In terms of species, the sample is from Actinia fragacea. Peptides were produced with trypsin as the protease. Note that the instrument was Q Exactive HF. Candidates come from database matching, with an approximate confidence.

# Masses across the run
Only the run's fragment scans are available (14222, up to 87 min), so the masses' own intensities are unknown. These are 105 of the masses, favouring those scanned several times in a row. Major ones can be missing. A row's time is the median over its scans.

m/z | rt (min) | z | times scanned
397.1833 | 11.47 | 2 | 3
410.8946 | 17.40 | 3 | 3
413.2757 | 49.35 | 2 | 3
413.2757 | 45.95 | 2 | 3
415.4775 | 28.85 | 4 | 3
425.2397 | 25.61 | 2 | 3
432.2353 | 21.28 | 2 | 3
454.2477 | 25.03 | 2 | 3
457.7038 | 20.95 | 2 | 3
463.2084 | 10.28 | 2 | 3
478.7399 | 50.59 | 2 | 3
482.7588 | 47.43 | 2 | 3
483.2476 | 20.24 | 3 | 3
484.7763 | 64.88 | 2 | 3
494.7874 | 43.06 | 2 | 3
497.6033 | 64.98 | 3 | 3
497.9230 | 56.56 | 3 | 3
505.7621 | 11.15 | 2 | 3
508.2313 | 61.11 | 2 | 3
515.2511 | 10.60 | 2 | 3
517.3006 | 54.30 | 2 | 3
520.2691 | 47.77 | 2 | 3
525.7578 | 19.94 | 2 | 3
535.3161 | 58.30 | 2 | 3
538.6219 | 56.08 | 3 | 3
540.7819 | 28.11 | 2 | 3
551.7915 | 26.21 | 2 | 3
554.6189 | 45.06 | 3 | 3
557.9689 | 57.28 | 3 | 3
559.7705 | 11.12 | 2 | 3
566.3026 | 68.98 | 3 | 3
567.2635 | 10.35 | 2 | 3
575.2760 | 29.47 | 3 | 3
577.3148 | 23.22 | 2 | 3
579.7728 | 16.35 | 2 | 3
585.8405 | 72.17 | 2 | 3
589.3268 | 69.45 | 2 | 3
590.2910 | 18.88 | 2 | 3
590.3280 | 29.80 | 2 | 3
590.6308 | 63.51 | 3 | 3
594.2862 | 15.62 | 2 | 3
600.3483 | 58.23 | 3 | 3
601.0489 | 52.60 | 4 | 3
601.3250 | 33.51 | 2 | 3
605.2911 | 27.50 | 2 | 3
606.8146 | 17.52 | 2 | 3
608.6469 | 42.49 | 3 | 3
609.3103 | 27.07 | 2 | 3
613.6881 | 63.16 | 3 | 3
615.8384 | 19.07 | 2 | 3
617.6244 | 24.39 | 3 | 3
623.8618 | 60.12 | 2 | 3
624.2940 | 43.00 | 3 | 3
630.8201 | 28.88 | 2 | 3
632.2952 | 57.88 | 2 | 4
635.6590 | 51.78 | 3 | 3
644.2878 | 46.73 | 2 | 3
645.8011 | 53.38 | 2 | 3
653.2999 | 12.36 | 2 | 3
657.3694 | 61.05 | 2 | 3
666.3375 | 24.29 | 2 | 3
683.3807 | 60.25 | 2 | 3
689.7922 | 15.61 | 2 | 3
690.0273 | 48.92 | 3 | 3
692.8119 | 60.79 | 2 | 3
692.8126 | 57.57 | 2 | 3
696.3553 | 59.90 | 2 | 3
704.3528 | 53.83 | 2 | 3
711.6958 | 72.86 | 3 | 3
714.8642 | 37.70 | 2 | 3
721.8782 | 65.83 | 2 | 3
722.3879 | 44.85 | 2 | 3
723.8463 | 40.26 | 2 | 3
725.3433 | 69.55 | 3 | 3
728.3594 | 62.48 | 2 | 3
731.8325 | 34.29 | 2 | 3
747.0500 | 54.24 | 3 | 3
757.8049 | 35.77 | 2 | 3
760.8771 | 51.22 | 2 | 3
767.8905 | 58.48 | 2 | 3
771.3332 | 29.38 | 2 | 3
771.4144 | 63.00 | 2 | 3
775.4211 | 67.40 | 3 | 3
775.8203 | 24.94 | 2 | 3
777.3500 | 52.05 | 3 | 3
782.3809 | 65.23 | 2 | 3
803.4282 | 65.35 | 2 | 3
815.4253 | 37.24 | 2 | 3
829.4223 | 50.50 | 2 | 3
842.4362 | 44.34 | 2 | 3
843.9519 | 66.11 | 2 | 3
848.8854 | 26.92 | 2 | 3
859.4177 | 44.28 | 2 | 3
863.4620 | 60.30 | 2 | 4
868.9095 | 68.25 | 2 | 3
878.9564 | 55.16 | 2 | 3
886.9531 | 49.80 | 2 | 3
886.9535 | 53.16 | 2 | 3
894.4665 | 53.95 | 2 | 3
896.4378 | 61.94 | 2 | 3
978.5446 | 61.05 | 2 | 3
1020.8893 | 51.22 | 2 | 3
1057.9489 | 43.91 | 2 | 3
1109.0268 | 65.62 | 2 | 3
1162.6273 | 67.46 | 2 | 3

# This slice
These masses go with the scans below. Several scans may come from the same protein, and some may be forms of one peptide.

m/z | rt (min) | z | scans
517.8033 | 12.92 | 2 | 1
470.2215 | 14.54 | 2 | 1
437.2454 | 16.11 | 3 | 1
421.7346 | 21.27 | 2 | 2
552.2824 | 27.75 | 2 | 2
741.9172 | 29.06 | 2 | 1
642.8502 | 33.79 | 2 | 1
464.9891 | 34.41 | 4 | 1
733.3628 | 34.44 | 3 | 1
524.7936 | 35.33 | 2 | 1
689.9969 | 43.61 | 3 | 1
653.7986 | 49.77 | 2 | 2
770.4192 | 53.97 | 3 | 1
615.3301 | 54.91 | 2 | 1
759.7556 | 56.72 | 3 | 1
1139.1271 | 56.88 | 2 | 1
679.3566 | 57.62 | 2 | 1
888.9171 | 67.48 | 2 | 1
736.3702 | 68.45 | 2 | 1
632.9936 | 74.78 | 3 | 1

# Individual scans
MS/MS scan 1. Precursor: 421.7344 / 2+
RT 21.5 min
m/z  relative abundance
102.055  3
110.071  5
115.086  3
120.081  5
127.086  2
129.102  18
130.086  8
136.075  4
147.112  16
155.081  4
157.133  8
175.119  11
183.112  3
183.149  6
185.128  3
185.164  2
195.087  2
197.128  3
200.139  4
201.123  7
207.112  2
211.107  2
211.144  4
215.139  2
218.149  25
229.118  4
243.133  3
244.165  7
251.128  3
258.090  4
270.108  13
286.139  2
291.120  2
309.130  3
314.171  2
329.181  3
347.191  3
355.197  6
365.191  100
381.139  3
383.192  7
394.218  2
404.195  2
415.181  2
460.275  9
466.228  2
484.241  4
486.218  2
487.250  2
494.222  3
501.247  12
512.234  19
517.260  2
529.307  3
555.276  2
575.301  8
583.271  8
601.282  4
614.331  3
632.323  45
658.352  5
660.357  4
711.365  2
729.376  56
Peptide call: IPGDLEAK
Certainty: 0.99
Source protein: Uncharacterized protein LOC116302668 (LOC116302668, A0A6P8IM20, Actinia tenebrosa)
Marked peaks: y7++ at 365.191, y7 at 729.376, y6 at 632.323, y2 at 218.149, int(PGDLE) at 512.234, y1-H2O at 129.102, y1 at 147.112, int(PGD) at 270.108, y4 at 460.275, y5 at 575.301, y1-NH3 at 130.086, int(PGDLEA) at 583.271, b4 at 383.192, y2-NH3 at 201.123, a2 at 183.149, a4 at 355.197, y2-H2O at 200.139, int(PG) at 155.081, int(DL) at 229.118, b2 at 211.144, int(LE) at 243.133, y3 at 347.191, y3-H2O at 329.181, immonium E at 102.055, y7-H2O at 711.365, int(GDL) at 286.139, int(LE-CO) at 215.139, int(GDLE) at 415.181, int(LEA) at 314.171, int(PG-CO) at 127.086

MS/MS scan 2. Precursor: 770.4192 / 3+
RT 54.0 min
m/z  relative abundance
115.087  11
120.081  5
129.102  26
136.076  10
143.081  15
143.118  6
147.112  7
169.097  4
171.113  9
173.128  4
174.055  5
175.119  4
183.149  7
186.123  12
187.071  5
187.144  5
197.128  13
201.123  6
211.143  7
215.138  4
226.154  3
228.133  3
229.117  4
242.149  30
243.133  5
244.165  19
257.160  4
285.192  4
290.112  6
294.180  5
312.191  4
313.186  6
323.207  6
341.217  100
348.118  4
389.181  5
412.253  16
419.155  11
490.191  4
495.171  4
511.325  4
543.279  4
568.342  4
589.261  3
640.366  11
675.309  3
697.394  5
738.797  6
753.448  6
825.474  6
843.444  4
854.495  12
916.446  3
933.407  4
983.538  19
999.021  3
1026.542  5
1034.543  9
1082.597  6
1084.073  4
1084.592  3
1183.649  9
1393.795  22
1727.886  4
Peptide call: AAVAW[+31.9898]EAGKPLTVETIEVAPPK
Certainty: 0.85
Source protein: S-(hydroxymethyl)glutathione dehydrogenase (LOC116288230, A0A6P8HDZ0, Actinia tenebrosa)
Marked peaks: y3 at 341.217, b3 at 242.149, y1-H2O at 129.102, y13 at 1393.795, y2 at 244.165, y9 at 983.538, y4 at 412.253, b2 at 143.081, int(LT-H2O) at 197.128, y8 at 854.495, int(GK) at 186.123, a2 at 115.087, y6 at 640.366, int(AW[+31.9898]E) at 419.155, y3++ at 171.113, y11 at 1183.649, y19++ at 1034.543, int(PL-CO) at 183.149, y1 at 147.112, int(PL) at 211.143, y7 at 753.448, int(AW[+31.9898]) at 290.112, y10 at 1082.597, y16++ at 825.474, y3-H2O at 323.207, b4 at 313.186, int(TV) at 201.123, int(LT-CO) at 187.144, int(VAW[+31.9898]) at 389.181, y13++ at 697.394, int(PLT-H2O) at 294.180, int(IE) at 243.133, int(PLT) at 312.191, int(AW[+31.9898]EA) at 490.191, int(TV-CO) at 173.128, int(LT) at 215.138, int(VE) at 229.117, int(W[+31.9898]E) at 348.118, int(AGK) at 257.160, a4 at 285.192, int(AP) at 169.097, y20++ at 1084.073, y5 at 511.325, y2-H2O at 226.154, b9 at 916.446, y18++ at 999.021

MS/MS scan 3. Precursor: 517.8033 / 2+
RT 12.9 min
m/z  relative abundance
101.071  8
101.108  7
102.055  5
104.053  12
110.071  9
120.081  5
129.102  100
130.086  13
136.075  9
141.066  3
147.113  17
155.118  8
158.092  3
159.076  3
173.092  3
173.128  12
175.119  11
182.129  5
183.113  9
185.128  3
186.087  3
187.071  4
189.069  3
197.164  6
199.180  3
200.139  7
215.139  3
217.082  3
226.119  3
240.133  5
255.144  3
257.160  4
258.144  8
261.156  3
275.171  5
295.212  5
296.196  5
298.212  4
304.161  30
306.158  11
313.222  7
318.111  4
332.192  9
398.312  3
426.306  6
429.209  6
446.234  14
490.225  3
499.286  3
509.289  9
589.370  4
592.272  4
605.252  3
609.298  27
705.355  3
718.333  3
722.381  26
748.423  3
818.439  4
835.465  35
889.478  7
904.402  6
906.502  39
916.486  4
Peptide call: KALLYNGQK
Certainty: 0.99
Source protein: DELTA-actitoxin-Afr1a (B9W5G6, Actinia fragacea)
Marked peaks: y1-H2O at 129.102, y8 at 906.502, y7 at 835.465, y5 at 609.298, y6 at 722.381, y1 at 147.113, y4 at 446.234, y1-NH3 at 130.086, y3 at 332.192, b2-NH3 at 183.113, precursor-NH3++ at 509.289, immonium Y at 136.075, y2-NH3 at 258.144, immonium Q at 101.071, y8-NH3 at 889.478, a1 at 101.108, b3 at 313.222, b2 at 200.139, b4 at 426.306, y4-NH3 at 429.209, b3-H2O at 295.212, b3-NH3 at 296.196, y2 at 275.171, b2-H2O at 182.129, y5-NH3 at 592.272, y7-NH3 at 818.439, int(ALL) at 298.212, y2-H2O at 257.160, b5 at 589.370, a4 at 398.312, y6-NH3 at 705.355, int(GQ-CO) at 158.092, int(AL) at 185.128, int(GQ) at 186.087

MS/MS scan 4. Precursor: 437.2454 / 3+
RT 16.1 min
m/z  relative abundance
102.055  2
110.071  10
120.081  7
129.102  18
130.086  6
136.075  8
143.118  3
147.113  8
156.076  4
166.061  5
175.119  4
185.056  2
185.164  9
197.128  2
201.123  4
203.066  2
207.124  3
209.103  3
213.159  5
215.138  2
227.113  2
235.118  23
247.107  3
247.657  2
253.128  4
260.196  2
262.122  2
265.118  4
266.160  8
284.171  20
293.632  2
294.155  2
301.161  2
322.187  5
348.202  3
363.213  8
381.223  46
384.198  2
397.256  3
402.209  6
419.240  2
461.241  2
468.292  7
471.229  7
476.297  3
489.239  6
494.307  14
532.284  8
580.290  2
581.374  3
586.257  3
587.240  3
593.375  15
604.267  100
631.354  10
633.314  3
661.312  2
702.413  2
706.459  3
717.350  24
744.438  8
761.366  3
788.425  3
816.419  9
Peptide call: RSGTSDIVLPHK
Certainty: 0.99
Source protein: DELTA-actitoxin-Afr1a (B9W5G6, Actinia fragacea)
Marked peaks: b6 at 604.267, y3 at 381.223, b7 at 717.350, int(PH) at 235.118, y2 at 284.171, y1-H2O at 129.102, y5 at 593.375, y4 at 494.307, immonium H at 110.071, b8 at 816.419, int(IV-CO) at 185.164, y1 at 147.113, y2-H2O at 266.160, y3-H2O at 363.213, b5-H2O at 471.229, b4 at 402.209, b5 at 489.239, y1-NH3 at 130.086, int(IV) at 213.159, b6-NH3 at 587.240, b6-H2O at 586.257, int(PH-CO) at 207.124, a8 at 788.425, y6 at 706.459, int(LPH) at 348.202, y4-H2O at 476.297, b2-NH3 at 227.113, b4-H2O at 384.198, b6-H2O++ at 293.632, b3 at 301.161, int(SD) at 203.066, y4++ at 247.657, int(SD-H2O) at 185.056

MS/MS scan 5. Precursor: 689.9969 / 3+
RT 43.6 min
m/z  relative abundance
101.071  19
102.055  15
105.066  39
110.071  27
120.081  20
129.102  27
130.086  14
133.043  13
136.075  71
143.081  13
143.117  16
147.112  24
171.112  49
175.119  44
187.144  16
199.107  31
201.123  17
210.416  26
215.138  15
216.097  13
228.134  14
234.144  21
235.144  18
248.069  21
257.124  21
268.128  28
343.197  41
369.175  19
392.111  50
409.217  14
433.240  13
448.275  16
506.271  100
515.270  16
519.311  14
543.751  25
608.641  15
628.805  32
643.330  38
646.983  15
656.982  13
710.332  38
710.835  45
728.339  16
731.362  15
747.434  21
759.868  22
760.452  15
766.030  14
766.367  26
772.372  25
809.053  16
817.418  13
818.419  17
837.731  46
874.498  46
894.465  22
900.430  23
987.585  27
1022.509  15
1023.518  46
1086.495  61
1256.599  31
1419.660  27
Peptide call: TPSTYVYGIGEQEHPSFR
Certainty: 0.99
Source protein: alpha-glucosidase (LOC116290000, A0A6P8HB32, Actinia tenebrosa)
Marked peaks: y4 at 506.271, immonium Y at 136.075, y9 at 1086.495, a2 at 171.112, y12++ M+1 at 710.835, y1 at 175.119, y12++ at 710.332, y5 at 643.330, y11++ at 628.805, b2 at 199.107, y11 at 1256.599, b3-H2O at 268.128, immonium H at 110.071, y12 at 1419.660, y6 at 772.372, y9++ at 543.751, y7 at 900.430, y13++ at 759.868, immonium F at 120.081, b4-H2O at 369.175, immonium Q at 101.071, immonium E at 102.055, y3 at 409.217, int(GIG) at 228.134

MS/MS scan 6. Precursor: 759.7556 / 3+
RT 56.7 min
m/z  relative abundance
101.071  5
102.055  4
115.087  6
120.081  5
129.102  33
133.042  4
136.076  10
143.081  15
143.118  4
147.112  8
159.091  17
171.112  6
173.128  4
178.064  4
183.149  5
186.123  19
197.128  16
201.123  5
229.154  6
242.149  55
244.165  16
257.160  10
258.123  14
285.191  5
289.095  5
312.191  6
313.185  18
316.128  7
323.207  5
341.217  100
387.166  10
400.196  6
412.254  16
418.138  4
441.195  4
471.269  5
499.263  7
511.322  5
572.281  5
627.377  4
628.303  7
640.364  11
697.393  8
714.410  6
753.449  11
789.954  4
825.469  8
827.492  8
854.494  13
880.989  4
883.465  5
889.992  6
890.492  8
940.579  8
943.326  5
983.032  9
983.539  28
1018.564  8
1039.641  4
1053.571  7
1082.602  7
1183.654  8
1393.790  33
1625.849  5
Compared with scan 2, this peptide measures about 31.99 Da lighter. Shared peaks include scan 2's y7, y8, y9, y10, y11, y13, y13++ and y16++. Moved by the same mass, divided by the ion's charge: scan 2's y18++ to 983.032.
Peptide call: AAVAWEAGKPLTVETIEVAPPK
Certainty: 0.99
Source protein: S-(hydroxymethyl)glutathione dehydrogenase (LOC116288230, A0A6P8HDZ0, Actinia tenebrosa)
Marked peaks: y3 at 341.217, b3 at 242.149, y13 at 1393.790, y1-H2O at 129.102, y9 at 983.539, int(GK) at 186.123, b4 at 313.185, immonium W at 159.091, y2 at 244.165, y4 at 412.254, b2 at 143.081, int(AW) at 258.123, y8 at 854.494, y7 at 753.449, y6 at 640.364, int(AGK) at 257.160, int(AWE) at 387.166, y18++ at 983.032, y11 at 1183.654, y17++ M+1 at 890.492, y1 at 147.112, y16++ at 825.469, y13++ at 697.393, y10 at 1082.602, b5 at 499.263, b6 at 628.303, int(WE) at 316.128, a2 at 115.087, y17++ at 889.992, y3++ at 171.112, int(PLT) at 312.191, a4 at 285.191, int(TV) at 201.123, y5 at 511.322, y3-H2O at 323.207, a5 at 471.269, y17-H2O++ at 880.989, y15++ at 789.954, int(TV-CO) at 173.128, immonium E at 102.055

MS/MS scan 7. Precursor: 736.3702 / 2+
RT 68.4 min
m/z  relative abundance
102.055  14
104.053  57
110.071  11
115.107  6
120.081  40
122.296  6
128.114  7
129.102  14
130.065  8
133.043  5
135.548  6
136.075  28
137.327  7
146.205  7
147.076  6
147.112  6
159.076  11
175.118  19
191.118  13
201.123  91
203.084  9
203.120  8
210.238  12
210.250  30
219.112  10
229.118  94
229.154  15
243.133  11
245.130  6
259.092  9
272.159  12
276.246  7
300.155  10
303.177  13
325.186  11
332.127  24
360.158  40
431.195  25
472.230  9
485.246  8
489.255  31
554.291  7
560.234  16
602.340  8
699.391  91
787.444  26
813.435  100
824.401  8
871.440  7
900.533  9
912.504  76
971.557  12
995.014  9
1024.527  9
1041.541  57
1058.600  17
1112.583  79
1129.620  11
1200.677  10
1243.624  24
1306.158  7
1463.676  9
Peptide call: no reliable match

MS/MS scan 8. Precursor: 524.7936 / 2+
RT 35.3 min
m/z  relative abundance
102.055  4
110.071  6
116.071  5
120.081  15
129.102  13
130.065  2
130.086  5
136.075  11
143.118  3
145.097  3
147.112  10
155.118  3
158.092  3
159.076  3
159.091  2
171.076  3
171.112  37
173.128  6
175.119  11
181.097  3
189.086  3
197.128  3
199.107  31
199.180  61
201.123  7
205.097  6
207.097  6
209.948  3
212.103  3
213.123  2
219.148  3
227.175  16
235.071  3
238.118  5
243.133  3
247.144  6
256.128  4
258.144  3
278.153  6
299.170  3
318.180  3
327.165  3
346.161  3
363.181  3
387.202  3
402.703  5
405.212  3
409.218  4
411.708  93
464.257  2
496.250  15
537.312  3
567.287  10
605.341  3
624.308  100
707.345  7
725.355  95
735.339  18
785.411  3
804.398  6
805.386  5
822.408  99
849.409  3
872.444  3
Peptide call: LLPTGASSFR
Certainty: 0.99
Source protein: Enolase (LOC116297526, A0A6P8I1G4, Actinia tenebrosa)
Marked peaks: y6 at 624.308, y8 at 822.408, y7 at 725.355, y8++ at 411.708, a2 at 199.180, int(PT-CO) at 171.112, int(PT) at 199.107, b2 at 227.175, immonium F at 120.081, y4 at 496.250, y1 at 175.119, y5 at 567.287, y7-H2O at 707.345, y8-H2O at 804.398, y8-H2O++ at 402.703, int(PTG-H2O) at 238.118, y8-NH3 at 805.386, int(PTG) at 256.128, y3 at 409.218, int(PTGA) at 327.165, int(PT-H2O) at 181.097, y1-NH3 at 158.092, int(TG) at 159.076, y7++ at 363.181

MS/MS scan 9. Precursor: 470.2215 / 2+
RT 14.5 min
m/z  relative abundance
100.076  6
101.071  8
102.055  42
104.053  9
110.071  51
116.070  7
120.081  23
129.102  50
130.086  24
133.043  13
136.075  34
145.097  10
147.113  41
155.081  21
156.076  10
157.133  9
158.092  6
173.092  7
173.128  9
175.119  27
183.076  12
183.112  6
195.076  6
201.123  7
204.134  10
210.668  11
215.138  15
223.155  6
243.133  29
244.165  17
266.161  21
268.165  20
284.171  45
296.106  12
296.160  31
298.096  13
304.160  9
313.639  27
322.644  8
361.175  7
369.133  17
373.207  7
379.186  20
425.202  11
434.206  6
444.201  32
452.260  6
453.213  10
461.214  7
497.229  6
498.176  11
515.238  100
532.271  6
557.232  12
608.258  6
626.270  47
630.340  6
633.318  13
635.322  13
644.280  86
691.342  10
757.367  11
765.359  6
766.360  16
Peptide call: [-17.0265]-QALEAC[+57.0215]HK
Certainty: 0.99
Source protein: S-(hydroxymethyl)glutathione dehydrogenase (LOC116288230, A0A6P8HDZ0, Actinia tenebrosa)
Marked peaks: y4 at 515.238, y5 at 644.280, immonium H at 110.071, y1-H2O at 129.102, y5-H2O at 626.270, y2 at 284.171, immonium E at 102.055, y1 at 147.113, y3 at 444.201, b3 at 296.160, int(LE) at 243.133, y5-H2O++ at 313.639, y1-NH3 at 130.086, a2 at 155.081, y2-H2O at 266.161, a3 at 268.165, y6++ at 379.186, int(AC[+57.0215]H) at 369.133, int(LE-CO) at 215.138, immonium C(cam) at 133.043, int(C[+57.0215]H) at 298.096, b2 at 183.076, int(EAC[+57.0215]H) at 498.176, b4 at 425.202, y6 at 757.367, y5++ at 322.644, immonium Q at 101.071, precursor-H2O++ at 461.214, y4-H2O at 497.229

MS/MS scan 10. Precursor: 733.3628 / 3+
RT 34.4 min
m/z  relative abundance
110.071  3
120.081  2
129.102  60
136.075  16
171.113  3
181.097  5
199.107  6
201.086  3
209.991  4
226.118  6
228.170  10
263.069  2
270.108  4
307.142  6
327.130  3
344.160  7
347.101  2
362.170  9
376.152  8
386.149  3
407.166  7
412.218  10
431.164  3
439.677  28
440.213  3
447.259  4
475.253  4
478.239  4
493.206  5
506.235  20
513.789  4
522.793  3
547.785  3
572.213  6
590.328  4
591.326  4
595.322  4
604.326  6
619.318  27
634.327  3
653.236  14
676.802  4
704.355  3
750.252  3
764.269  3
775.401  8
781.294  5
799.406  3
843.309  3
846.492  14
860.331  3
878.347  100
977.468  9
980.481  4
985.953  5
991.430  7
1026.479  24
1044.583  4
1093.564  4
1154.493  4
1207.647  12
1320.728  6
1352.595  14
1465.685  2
Peptide call: VKPGDHVIPTYIPQC[+57.0215]GEC[+57.0215]K
Certainty: 0.99
Source protein: S-(hydroxymethyl)glutathione dehydrogenase (LOC116288230, A0A6P8HDZ0, Actinia tenebrosa)
Marked peaks: y7 at 878.347, y1-H2O at 129.102, y7++ at 439.677, int(PGDHVI) at 619.318, b18++ at 1026.479, int(PGDHV) at 506.235, immonium Y at 136.075, y5 at 653.236, y11 at 1352.595, b11 at 1207.647, b2 at 228.170, int(PTY) at 362.170, int(PGDH) at 407.166, y8 at 991.430, int(PTY-H2O) at 344.160, y2 at 307.142, int(PQC[+57.0215]GE) at 572.213, b11++ at 604.326, b12 at 1320.728, int(PT) at 199.107, int(PQ) at 226.118, y6 at 781.294, int(PT-H2O) at 181.097, y17++ at 985.953, y4 at 493.206, b10-H2O++ at 513.789, y9 at 1154.493, b11-H2O++ at 595.322, int(PGD) at 270.108, b10 at 1044.583, int(IPTY) at 475.253, y11++ at 676.802, y7-NH3++ at 431.164, b6 at 634.327, y6-NH3 at 764.269, b10++ at 522.793, int(PQC[+57.0215]) at 386.149, int(PT-CO) at 171.113, y7-H2O at 860.331, immonium H at 110.071, y12 at 1465.685, int(C[+57.0215]GE) at 347.101

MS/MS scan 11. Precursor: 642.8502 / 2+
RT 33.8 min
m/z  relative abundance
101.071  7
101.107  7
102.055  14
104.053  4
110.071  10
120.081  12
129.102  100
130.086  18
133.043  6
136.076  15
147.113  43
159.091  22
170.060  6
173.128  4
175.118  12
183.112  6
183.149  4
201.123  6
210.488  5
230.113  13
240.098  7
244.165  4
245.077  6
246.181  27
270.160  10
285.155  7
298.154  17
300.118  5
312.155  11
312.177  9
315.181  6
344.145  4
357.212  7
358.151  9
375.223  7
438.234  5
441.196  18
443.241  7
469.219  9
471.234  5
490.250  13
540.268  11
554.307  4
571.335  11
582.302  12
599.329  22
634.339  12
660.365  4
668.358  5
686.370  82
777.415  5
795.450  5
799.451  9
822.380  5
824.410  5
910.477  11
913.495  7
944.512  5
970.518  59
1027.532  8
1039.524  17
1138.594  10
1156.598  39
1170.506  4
Peptide call: KWGNIPVDEVK
Certainty: 0.99
Source protein: Uncharacterized protein LOC116302668 (LOC116302668, A0A6P8IM20, Actinia tenebrosa)
Marked peaks: y1-H2O at 129.102, y6 at 686.370, y9 at 970.518, y1 at 147.113, y10 at 1156.598, y2 at 246.181, immonium W at 159.091, b5 at 599.329, int(PVDE) at 441.196, y1-NH3 at 130.086, b9 at 1039.524, b2-NH3 at 298.154, immonium E at 102.055, y4 at 490.250, precursor-NH3++ at 634.339, b5-NH3 at 582.302, b8 at 910.477, a5 at 571.335, int(PVDEV) at 540.268, int(PVD) at 312.155, b10 at 1138.594, int(WGN) at 358.151, y7 at 799.451, b4-NH3 at 469.219, a1 at 101.107, y8 at 913.495, y3-H2O at 357.212, int(GNI) at 285.155, y3 at 375.223, int(DE) at 245.077, b2 at 315.181, y6-H2O at 668.358, b7 at 795.450, int(WGNI) at 471.234, int(VDE) at 344.145

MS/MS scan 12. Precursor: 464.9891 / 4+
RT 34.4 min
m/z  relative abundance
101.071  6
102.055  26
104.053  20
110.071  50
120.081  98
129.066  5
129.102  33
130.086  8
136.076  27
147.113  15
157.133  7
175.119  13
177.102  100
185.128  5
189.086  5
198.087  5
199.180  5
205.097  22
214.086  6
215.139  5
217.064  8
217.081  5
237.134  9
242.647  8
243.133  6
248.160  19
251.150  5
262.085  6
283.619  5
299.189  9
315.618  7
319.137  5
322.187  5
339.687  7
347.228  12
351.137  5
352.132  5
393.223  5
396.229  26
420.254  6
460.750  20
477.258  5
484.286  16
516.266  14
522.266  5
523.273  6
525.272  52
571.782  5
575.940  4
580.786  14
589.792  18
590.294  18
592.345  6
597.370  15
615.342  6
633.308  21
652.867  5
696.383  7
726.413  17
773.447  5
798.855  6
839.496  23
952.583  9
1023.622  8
Peptide call: GFM[+15.9949]NSSGHAILEIHVTK
Certainty: 0.99
Source protein: DELTA-actitoxin-Afr1a (B9W5G6, Actinia fragacea)
Marked peaks: a2 at 177.102, immonium F at 120.081, immonium H at 110.071, y1-H2O at 129.102, immonium E at 102.055, y7 at 839.496, b2 at 205.097, immonium M at 104.053, y2 at 248.160, y6 at 726.413, y4 at 484.286, y1 at 147.113, y5 at 597.370, y3 at 347.228, y8 at 952.583, y5++ at 299.189, int(HV) at 237.134, y4++ at 242.647, y1-NH3 at 130.086, y9 at 1023.622, int(AI-CO) at 157.133, y13++ at 696.383, int(M[+15.9949]N) at 262.085, y7++ at 420.254, int(LE) at 243.133, int(LE-CO) at 215.139, y12++ at 652.867, int(AI) at 185.128, int(IH) at 251.150, int(HAI) at 322.187, b3 at 352.132

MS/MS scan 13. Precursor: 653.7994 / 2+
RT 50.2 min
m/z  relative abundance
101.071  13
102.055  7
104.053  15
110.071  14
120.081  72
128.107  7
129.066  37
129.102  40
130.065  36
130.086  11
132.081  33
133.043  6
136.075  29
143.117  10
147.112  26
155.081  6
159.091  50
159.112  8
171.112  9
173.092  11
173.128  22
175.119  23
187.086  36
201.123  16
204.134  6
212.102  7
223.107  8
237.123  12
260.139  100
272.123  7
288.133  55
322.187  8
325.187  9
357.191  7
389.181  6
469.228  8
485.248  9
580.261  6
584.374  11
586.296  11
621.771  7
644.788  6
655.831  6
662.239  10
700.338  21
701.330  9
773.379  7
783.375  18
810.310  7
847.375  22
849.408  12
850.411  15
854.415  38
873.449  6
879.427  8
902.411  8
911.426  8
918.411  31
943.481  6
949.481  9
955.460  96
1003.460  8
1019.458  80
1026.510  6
Peptide call: TWTAM[+15.9949]NTYFR
Certainty: 0.99
Source protein: DELTA-actitoxin-Afr1a (B9W5G6, Actinia fragacea)
Marked peaks: a2 at 260.139, y8-CH4SO at 955.460, y8 at 1019.458, immonium F at 120.081, b2 at 288.133, immonium W at 159.091, y7-CH4SO at 854.415, y7 at 918.411, immonium Y at 136.075, y1 at 175.119, y6 at 847.375, y5 at 700.338, y6-CH4SO at 783.375, immonium M at 104.053, int(TA) at 173.092, y4 at 586.296, y3 at 485.248, y2 at 322.187, b3 at 389.181, precursor-H2O++ at 644.788, int(TA-H2O) at 155.081

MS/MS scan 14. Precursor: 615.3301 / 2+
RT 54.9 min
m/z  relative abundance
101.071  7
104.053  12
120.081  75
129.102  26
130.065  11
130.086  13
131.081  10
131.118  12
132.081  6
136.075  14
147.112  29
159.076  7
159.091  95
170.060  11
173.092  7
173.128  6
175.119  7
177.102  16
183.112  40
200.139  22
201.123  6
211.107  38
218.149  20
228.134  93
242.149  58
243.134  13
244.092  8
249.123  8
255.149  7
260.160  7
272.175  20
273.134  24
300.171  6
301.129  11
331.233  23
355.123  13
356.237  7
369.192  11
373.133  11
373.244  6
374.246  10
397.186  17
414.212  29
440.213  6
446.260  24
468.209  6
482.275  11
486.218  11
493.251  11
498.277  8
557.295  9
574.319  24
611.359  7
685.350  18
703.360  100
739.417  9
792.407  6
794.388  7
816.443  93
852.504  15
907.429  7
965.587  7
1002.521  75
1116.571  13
Peptide call: LNWLEQDLAK
Certainty: 0.99
Source protein: Purple acid phosphatase (LOC116307841, A0A6P8J307, Actinia tenebrosa)
Marked peaks: y6 at 703.360, immonium W at 159.091, y7 at 816.443, b2 at 228.134, y8 at 1002.521, b2-NH3 at 211.107, b3 at 414.212, y1 at 147.112, y1-H2O at 129.102, int(NW-CO) at 273.134, y4 at 446.260, y5 at 574.319, y3 at 331.233, a2 at 200.139, int(WL-CO) at 272.175, y2 at 218.149, y6-H2O at 685.350, b3-NH3 at 397.186, y1-NH3 at 130.086, int(EQD-H2O) at 355.123, int(LE) at 243.134, y9 at 1116.571, int(NW) at 301.129, int(LEQD) at 486.218, y8-NH3++ at 493.251, int(EQD) at 373.133, y5-NH3 at 557.295, int(QD) at 244.092, immonium Q at 101.071, y2-NH3 at 201.123, int(WL) at 300.171

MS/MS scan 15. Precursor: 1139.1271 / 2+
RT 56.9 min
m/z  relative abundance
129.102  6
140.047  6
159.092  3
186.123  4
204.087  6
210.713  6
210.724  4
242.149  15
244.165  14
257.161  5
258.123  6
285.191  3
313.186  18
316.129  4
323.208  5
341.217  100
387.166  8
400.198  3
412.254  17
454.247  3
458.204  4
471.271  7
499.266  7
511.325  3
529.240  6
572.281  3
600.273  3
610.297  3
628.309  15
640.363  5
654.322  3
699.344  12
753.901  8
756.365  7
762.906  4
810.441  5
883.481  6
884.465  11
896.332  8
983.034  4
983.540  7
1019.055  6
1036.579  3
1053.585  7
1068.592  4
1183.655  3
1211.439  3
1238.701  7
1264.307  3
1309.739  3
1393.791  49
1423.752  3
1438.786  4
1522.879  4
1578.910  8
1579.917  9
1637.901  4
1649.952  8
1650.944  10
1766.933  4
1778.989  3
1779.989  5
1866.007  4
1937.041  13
The same neutral mass as scan 6, at another charge and at about the same time. Recurring here: that scan's y3, y4, y5, y6, y9, y11, y13 and y18++.
Peptide call: AAVAWEAGKPLTVETIEVAPPK
Certainty: 0.99
Source protein: S-(hydroxymethyl)glutathione dehydrogenase (LOC116288230, A0A6P8HDZ0, Actinia tenebrosa)
Marked peaks: y3 at 341.217, y13 at 1393.791, b4 at 313.186, y4 at 412.254, b3 at 242.149, b6 at 628.309, y2 at 244.165, b19 at 1937.041, b7 at 699.344, b9 at 884.465, y16 M+1 at 1650.944, y15 M+1 at 1579.917, y15 at 1578.910, int(AWE) at 387.166, b15-H2O++ at 753.901, y16 at 1649.952, b5 at 499.266, y9 at 983.540, b8 at 756.365, a5 at 471.271, int(AW) at 258.123, y1-H2O at 129.102, y3-H2O at 323.208, y17 M+1 at 1779.989, int(AGK) at 257.161, y6 at 640.363, b16-H2O++ at 810.441, b16 at 1637.901, b15++ at 762.906, b18 at 1866.007, y18++ at 983.034, int(GK) at 186.123, int(WE) at 316.129, b17 at 1766.933, int(AWEA) at 458.204, y11 at 1183.655, y5 at 511.325, y17 at 1778.989, immonium W at 159.092, a4 at 285.191, b14 at 1423.752, b6-H2O at 610.297

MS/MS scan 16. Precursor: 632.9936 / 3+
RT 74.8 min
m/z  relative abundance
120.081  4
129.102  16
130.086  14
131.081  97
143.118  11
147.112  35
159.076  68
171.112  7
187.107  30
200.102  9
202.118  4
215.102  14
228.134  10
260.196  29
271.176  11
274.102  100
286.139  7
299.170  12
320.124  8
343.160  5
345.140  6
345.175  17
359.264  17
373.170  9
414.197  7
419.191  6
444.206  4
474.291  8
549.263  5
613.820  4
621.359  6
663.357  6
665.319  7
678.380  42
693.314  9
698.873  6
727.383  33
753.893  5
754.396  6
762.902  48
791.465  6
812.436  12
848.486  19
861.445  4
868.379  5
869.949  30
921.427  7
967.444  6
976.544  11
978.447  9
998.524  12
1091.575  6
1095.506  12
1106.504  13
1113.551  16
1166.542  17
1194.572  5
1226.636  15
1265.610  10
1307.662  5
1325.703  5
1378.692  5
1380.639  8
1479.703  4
Peptide call: SADVAGAVIDGAGLGFDVLK with a sodium ion in place of a proton (+21.982 Da) (unlocalised)
Certainty: 0.90
Source protein: DELTA-actitoxin-Afr1a (B9W5G6, Actinia fragacea)
Marked peaks: b3 at 274.102, a2 at 131.081, b2 at 159.076, y16++ at 762.902, y6 at 678.380, y1 at 147.112, y15++ at 727.383, y18++ at 869.949, int(DV-CO) at 187.107, y2 at 260.196, y8 at 848.486, a4 at 345.175, y3 at 359.264, y1-H2O at 129.102, y11 at 1113.551, y12 at 1226.636, y1-NH3 at 130.086, int(DV) at 215.102, b13 at 1106.504, y17++ at 812.436, int(VAGA) at 299.170, y10 at 976.544, int(VA-CO) at 143.118, int(VAG) at 228.134, b4 at 373.170, b11 at 978.447, int(AGA) at 200.102, y4 at 474.291, int(GFD) at 320.124, int(ADV) at 286.139, b10 at 921.427, int(VA) at 171.112, y5 at 621.359, y14++ at 698.873, y13++ at 663.357, int(GFDV) at 419.191, y16-NH3++ at 754.396, y7 at 791.465, int(DVAG) at 343.160, y16-H2O++ at 753.893, y13 at 1325.703, y12++ at 613.820, immonium F at 120.081, b5 at 444.206, y18-NH3++ at 861.445

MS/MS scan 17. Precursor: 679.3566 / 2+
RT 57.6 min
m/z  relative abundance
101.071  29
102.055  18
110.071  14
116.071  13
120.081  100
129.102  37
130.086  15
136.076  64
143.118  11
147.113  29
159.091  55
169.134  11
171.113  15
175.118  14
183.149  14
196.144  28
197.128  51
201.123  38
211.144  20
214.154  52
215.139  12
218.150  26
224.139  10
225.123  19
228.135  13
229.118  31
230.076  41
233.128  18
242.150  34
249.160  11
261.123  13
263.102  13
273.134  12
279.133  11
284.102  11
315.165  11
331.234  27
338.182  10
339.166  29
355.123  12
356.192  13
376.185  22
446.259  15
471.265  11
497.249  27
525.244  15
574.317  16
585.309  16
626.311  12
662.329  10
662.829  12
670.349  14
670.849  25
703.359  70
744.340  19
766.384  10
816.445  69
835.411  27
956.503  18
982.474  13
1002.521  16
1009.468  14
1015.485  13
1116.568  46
Compared with scan 14, this peptide measures about 128.05 Da heavier. Recurring here: that scan's y2, y3, y4, y5, y6, y7, y8 and y9. Moved by the same mass: that scan's b2 to 356.192 (b3 here).
Peptide call: QLNWLEQDLAK
Certainty: 0.99
Source protein: Purple acid phosphatase (LOC116307841, A0A6P8J307, Actinia tenebrosa)
Marked peaks: y6 at 703.359, y7 at 816.445, immonium W at 159.091, a2 at 214.154, y9 at 1116.568, y2-NH3 at 201.123, y1-H2O at 129.102, b2 at 242.150, int(DL) at 229.118, b3-NH3 at 339.166, y1 at 147.113, a1 at 101.071, y3 at 331.234, y2 at 218.150, precursor-NH3++ at 670.849, b2-NH3 at 225.123, immonium E at 102.055, y5 at 574.317, y8 at 1002.521, y1-NH3 at 130.086, b4-NH3 at 525.244, y4 at 446.259, precursor-H2O++ at 670.349, b8-H2O at 1009.468, b3 at 356.192, int(LN) at 228.135, b3-H2O at 338.182, b2-H2O at 224.139, b6-H2O at 766.384

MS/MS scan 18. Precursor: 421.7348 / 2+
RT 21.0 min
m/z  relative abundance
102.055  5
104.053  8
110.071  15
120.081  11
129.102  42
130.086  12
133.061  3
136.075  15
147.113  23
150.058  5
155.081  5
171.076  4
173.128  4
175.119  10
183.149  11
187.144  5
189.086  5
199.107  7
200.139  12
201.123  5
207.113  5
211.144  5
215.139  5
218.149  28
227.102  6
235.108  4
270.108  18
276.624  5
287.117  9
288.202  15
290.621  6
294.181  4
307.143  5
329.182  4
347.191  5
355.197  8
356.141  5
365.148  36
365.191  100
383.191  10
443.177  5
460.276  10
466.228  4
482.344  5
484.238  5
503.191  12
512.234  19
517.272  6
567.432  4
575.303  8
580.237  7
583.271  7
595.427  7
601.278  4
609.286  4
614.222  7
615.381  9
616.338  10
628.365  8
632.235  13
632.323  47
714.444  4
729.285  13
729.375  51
Same precursor as scan 1. Shared peaks include that scan's y1, y2, y3, y4, y5, y6, y7 and y7++.
Peptide call: IPGDLEAK
Certainty: 0.99
Source protein: Uncharacterized protein LOC116302668 (LOC116302668, A0A6P8IM20, Actinia tenebrosa)
Marked peaks: y7++ at 365.191, y7 at 729.375, y6 at 632.323, y1-H2O at 129.102, y2 at 218.149, y1 at 147.113, int(PGDLE) at 512.234, int(PGD) at 270.108, y1-NH3 at 130.086, y2-H2O at 200.139, a2 at 183.149, b4 at 383.191, y4 at 460.276, a4 at 355.197, y5 at 575.303, int(PGDLEA) at 583.271, immonium E at 102.055, y2-NH3 at 201.123, int(PG) at 155.081, b2 at 211.144, y3 at 347.191, y3-H2O at 329.182

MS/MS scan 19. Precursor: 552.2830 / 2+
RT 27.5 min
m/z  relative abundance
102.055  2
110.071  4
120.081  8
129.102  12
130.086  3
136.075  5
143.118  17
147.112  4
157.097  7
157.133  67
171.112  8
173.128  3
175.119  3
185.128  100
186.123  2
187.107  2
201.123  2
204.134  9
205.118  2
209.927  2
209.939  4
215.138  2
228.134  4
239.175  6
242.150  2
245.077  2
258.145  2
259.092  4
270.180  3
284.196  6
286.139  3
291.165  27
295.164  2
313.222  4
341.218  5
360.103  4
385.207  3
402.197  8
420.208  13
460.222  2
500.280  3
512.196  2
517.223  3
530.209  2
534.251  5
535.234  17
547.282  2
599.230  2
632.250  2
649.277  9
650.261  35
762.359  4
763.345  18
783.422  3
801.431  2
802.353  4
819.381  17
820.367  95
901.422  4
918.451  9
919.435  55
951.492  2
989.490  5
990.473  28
Peptide call: IAVGIDN[+0.9840]ESGK
Certainty: 0.98
Source protein: DELTA-actitoxin-Afr1a (B9W5G6, Actinia fragacea)
Marked peaks: b2 at 185.128, y8 at 820.367, a2 at 157.133, y9 at 919.435, y6 at 650.261, y10 at 990.473, y3 at 291.165, y7 at 763.345, y5 at 535.234, int(AV-CO) at 143.118, y4 at 420.208, y1-H2O at 129.102, y2 at 204.134, int(AV) at 171.112, y4-H2O at 402.197, int(VG) at 157.097, b3 at 284.196, b4 at 341.218, y1 at 147.112, y8-H2O at 802.353, a4 at 313.222, y9-H2O at 901.422, int(AVG) at 228.134, int(DN[+0.9840]E) at 360.103, int(VGI) at 270.180, y1-NH3 at 130.086, int(GID) at 286.139, int(VGID) at 385.207, y5-H2O at 517.223, y2-NH3 at 187.107, immonium E at 102.055, y2-H2O at 186.123, y9++ at 460.222, int(N[+0.9840]E) at 245.077, y6-H2O at 632.250

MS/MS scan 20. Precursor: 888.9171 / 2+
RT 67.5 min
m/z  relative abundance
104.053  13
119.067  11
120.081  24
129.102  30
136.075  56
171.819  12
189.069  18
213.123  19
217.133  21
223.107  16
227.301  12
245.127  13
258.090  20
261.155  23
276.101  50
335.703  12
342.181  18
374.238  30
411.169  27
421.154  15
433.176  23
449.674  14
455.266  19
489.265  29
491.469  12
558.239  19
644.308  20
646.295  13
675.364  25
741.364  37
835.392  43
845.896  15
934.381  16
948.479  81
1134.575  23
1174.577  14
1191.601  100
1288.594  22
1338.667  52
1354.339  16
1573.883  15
Peptide call: MGSYFGSVLC[+57.0215]SVDLNK
Certainty: 0.99
Source protein: Integrin alpha-9-like isoform X1 (LOC116307695, A0A6P8J1S0, Actinia tenebrosa)
Marked peaks: y11 at 1191.601, y8 at 948.479, immonium Y at 136.075, y12 at 1338.667, b3 at 276.101, y7 at 835.392, y1-H2O at 129.102, y3 at 374.238, y4 at 489.265, y6 at 675.364, immonium F at 120.081, y2 at 261.155, y10 at 1134.575, b3-H2O at 258.090, b2 at 189.069, b4-H2O at 421.154, y11-NH3 at 1174.577, immonium M at 104.053

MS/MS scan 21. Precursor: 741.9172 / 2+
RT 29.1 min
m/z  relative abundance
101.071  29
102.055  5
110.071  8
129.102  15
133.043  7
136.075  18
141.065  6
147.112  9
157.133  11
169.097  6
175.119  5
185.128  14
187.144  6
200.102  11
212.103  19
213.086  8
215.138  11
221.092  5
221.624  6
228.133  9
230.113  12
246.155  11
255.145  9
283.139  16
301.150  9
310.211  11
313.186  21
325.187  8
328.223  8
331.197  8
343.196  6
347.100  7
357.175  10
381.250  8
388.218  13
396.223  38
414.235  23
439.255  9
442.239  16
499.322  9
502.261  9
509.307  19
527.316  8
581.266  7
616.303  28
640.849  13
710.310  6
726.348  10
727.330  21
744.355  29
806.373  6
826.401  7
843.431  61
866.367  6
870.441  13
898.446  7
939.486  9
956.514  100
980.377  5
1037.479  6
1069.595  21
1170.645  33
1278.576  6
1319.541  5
Peptide call: IAQTIIVQNNGPSK
Certainty: 0.99
Source protein: Integrin alpha-9-like isoform X1 (LOC116307695, A0A6P8J1S0, Actinia tenebrosa)
Marked peaks: y9 at 956.514, y8 at 843.431, b4-H2O at 396.223, y11 at 1170.645, y7 at 744.355, immonium Q at 101.071, y6 at 616.303, b4 at 414.235, y10 at 1069.595, b3 at 313.186, y7-NH3 at 727.330, int(QT-H2O) at 212.103, b5-H2O at 509.307, int(AQT-H2O) at 283.139, y1-H2O at 129.102, b2 at 185.128, y4 at 388.218, y12-H2O++ at 640.849, int(QT) at 230.113, a2 at 157.133, int(TII-H2O) at 310.211, int(AQ) at 200.102, int(TI) at 215.138, y7-H2O at 726.348, y9-NH3 at 939.486, y5 at 502.261, int(AQT) at 301.150, a5 at 499.322, y1 at 147.112, int(VQ) at 228.133, y3 at 331.197, int(QTI-H2O) at 325.187, int(TII) at 328.223, b5 at 527.316, y8-NH3 at 826.401, int(QTI) at 343.196, int(TI-CO) at 187.144

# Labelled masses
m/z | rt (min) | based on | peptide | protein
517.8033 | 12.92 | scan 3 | KALLYNGQK | DELTA-actitoxin-Afr1a (B9W5G6)
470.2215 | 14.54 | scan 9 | [-17.0265]-QALEAC[+57.0215]HK | S-(hydroxymethyl)glutathione dehydrogenase (A0A6P8HDZ0)
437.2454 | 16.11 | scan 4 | RSGTSDIVLPHK | DELTA-actitoxin-Afr1a (B9W5G6)
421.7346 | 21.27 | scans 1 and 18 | IPGDLEAK | Uncharacterized protein LOC116302668 (A0A6P8IM20)
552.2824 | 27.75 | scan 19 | IAVGIDN[+0.9840]ESGK | DELTA-actitoxin-Afr1a (B9W5G6)
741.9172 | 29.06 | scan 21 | IAQTIIVQNNGPSK | Integrin alpha-9-like isoform X1 (A0A6P8J1S0)
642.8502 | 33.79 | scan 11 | KWGNIPVDEVK | Uncharacterized protein LOC116302668 (A0A6P8IM20)
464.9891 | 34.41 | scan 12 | GFM[+15.9949]NSSGHAILEIHVTK | DELTA-actitoxin-Afr1a (B9W5G6)
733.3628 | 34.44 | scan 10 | VKPGDHVIPTYIPQC[+57.0215]GEC[+57.0215]K | S-(hydroxymethyl)glutathione dehydrogenase (A0A6P8HDZ0)
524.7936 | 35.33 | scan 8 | LLPTGASSFR | Enolase (A0A6P8I1G4)
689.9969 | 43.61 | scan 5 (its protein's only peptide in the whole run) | TPSTYVYGIGEQEHPSFR | alpha-glucosidase (A0A6P8HB32) (rests on one peptide)
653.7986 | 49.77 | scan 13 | TWTAM[+15.9949]NTYFR | DELTA-actitoxin-Afr1a (B9W5G6)
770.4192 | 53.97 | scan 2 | AAVAW[+31.9898]EAGKPLTVETIEVAPPK | S-(hydroxymethyl)glutathione dehydrogenase (A0A6P8HDZ0)
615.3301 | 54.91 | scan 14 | LNWLEQDLAK | Purple acid phosphatase (A0A6P8J307)
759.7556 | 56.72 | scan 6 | AAVAWEAGKPLTVETIEVAPPK | S-(hydroxymethyl)glutathione dehydrogenase (A0A6P8HDZ0)
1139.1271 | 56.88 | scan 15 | AAVAWEAGKPLTVETIEVAPPK | S-(hydroxymethyl)glutathione dehydrogenase (A0A6P8HDZ0)
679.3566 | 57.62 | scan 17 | QLNWLEQDLAK | Purple acid phosphatase (A0A6P8J307)
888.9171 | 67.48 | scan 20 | MGSYFGSVLC[+57.0215]SVDLNK | Integrin alpha-9-like isoform X1 (A0A6P8J1S0)
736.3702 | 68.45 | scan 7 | unknown | -
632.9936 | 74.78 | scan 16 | SADVAGAVIDGAGLGFDVLK with a sodium ion in place of a proton (+21.982 Da) (unlocalised) | DELTA-actitoxin-Afr1a (B9W5G6)

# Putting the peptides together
- Scans 1, 11 and 18: 2 peptides of Uncharacterized protein LOC116302668 (LOC116302668, A0A6P8IM20, Actinia tenebrosa). These scans cover residues 47-54 and 153-163 of its 382 residues.
- Scans 2, 6, 9, 10 and 15: 3 peptides of S-(hydroxymethyl)glutathione dehydrogenase (LOC116288230, A0A6P8HDZ0, Actinia tenebrosa). These scans cover residues 13-34, 86-104 and 280-287 of its 377 residues.
- Scans 3, 4, 12, 13, 16 and 19: 6 peptides of DELTA-actitoxin-Afr1a (B9W5G6, Actinia fragacea). These scans cover residues 1-20, 33-64, 69-77 and 162-178 of its 179 residues.
- Scans 14 and 17: 2 peptides of Purple acid phosphatase (LOC116307841, A0A6P8J307, Actinia tenebrosa). These scans cover residues 268-278 of its 429 residues.
- Scans 20 and 21: 2 peptides of Integrin alpha-9-like isoform X1 (LOC116307695, A0A6P8J1S0, Actinia tenebrosa). These scans cover residues 311-326 and 808-821 of its 1033 residues.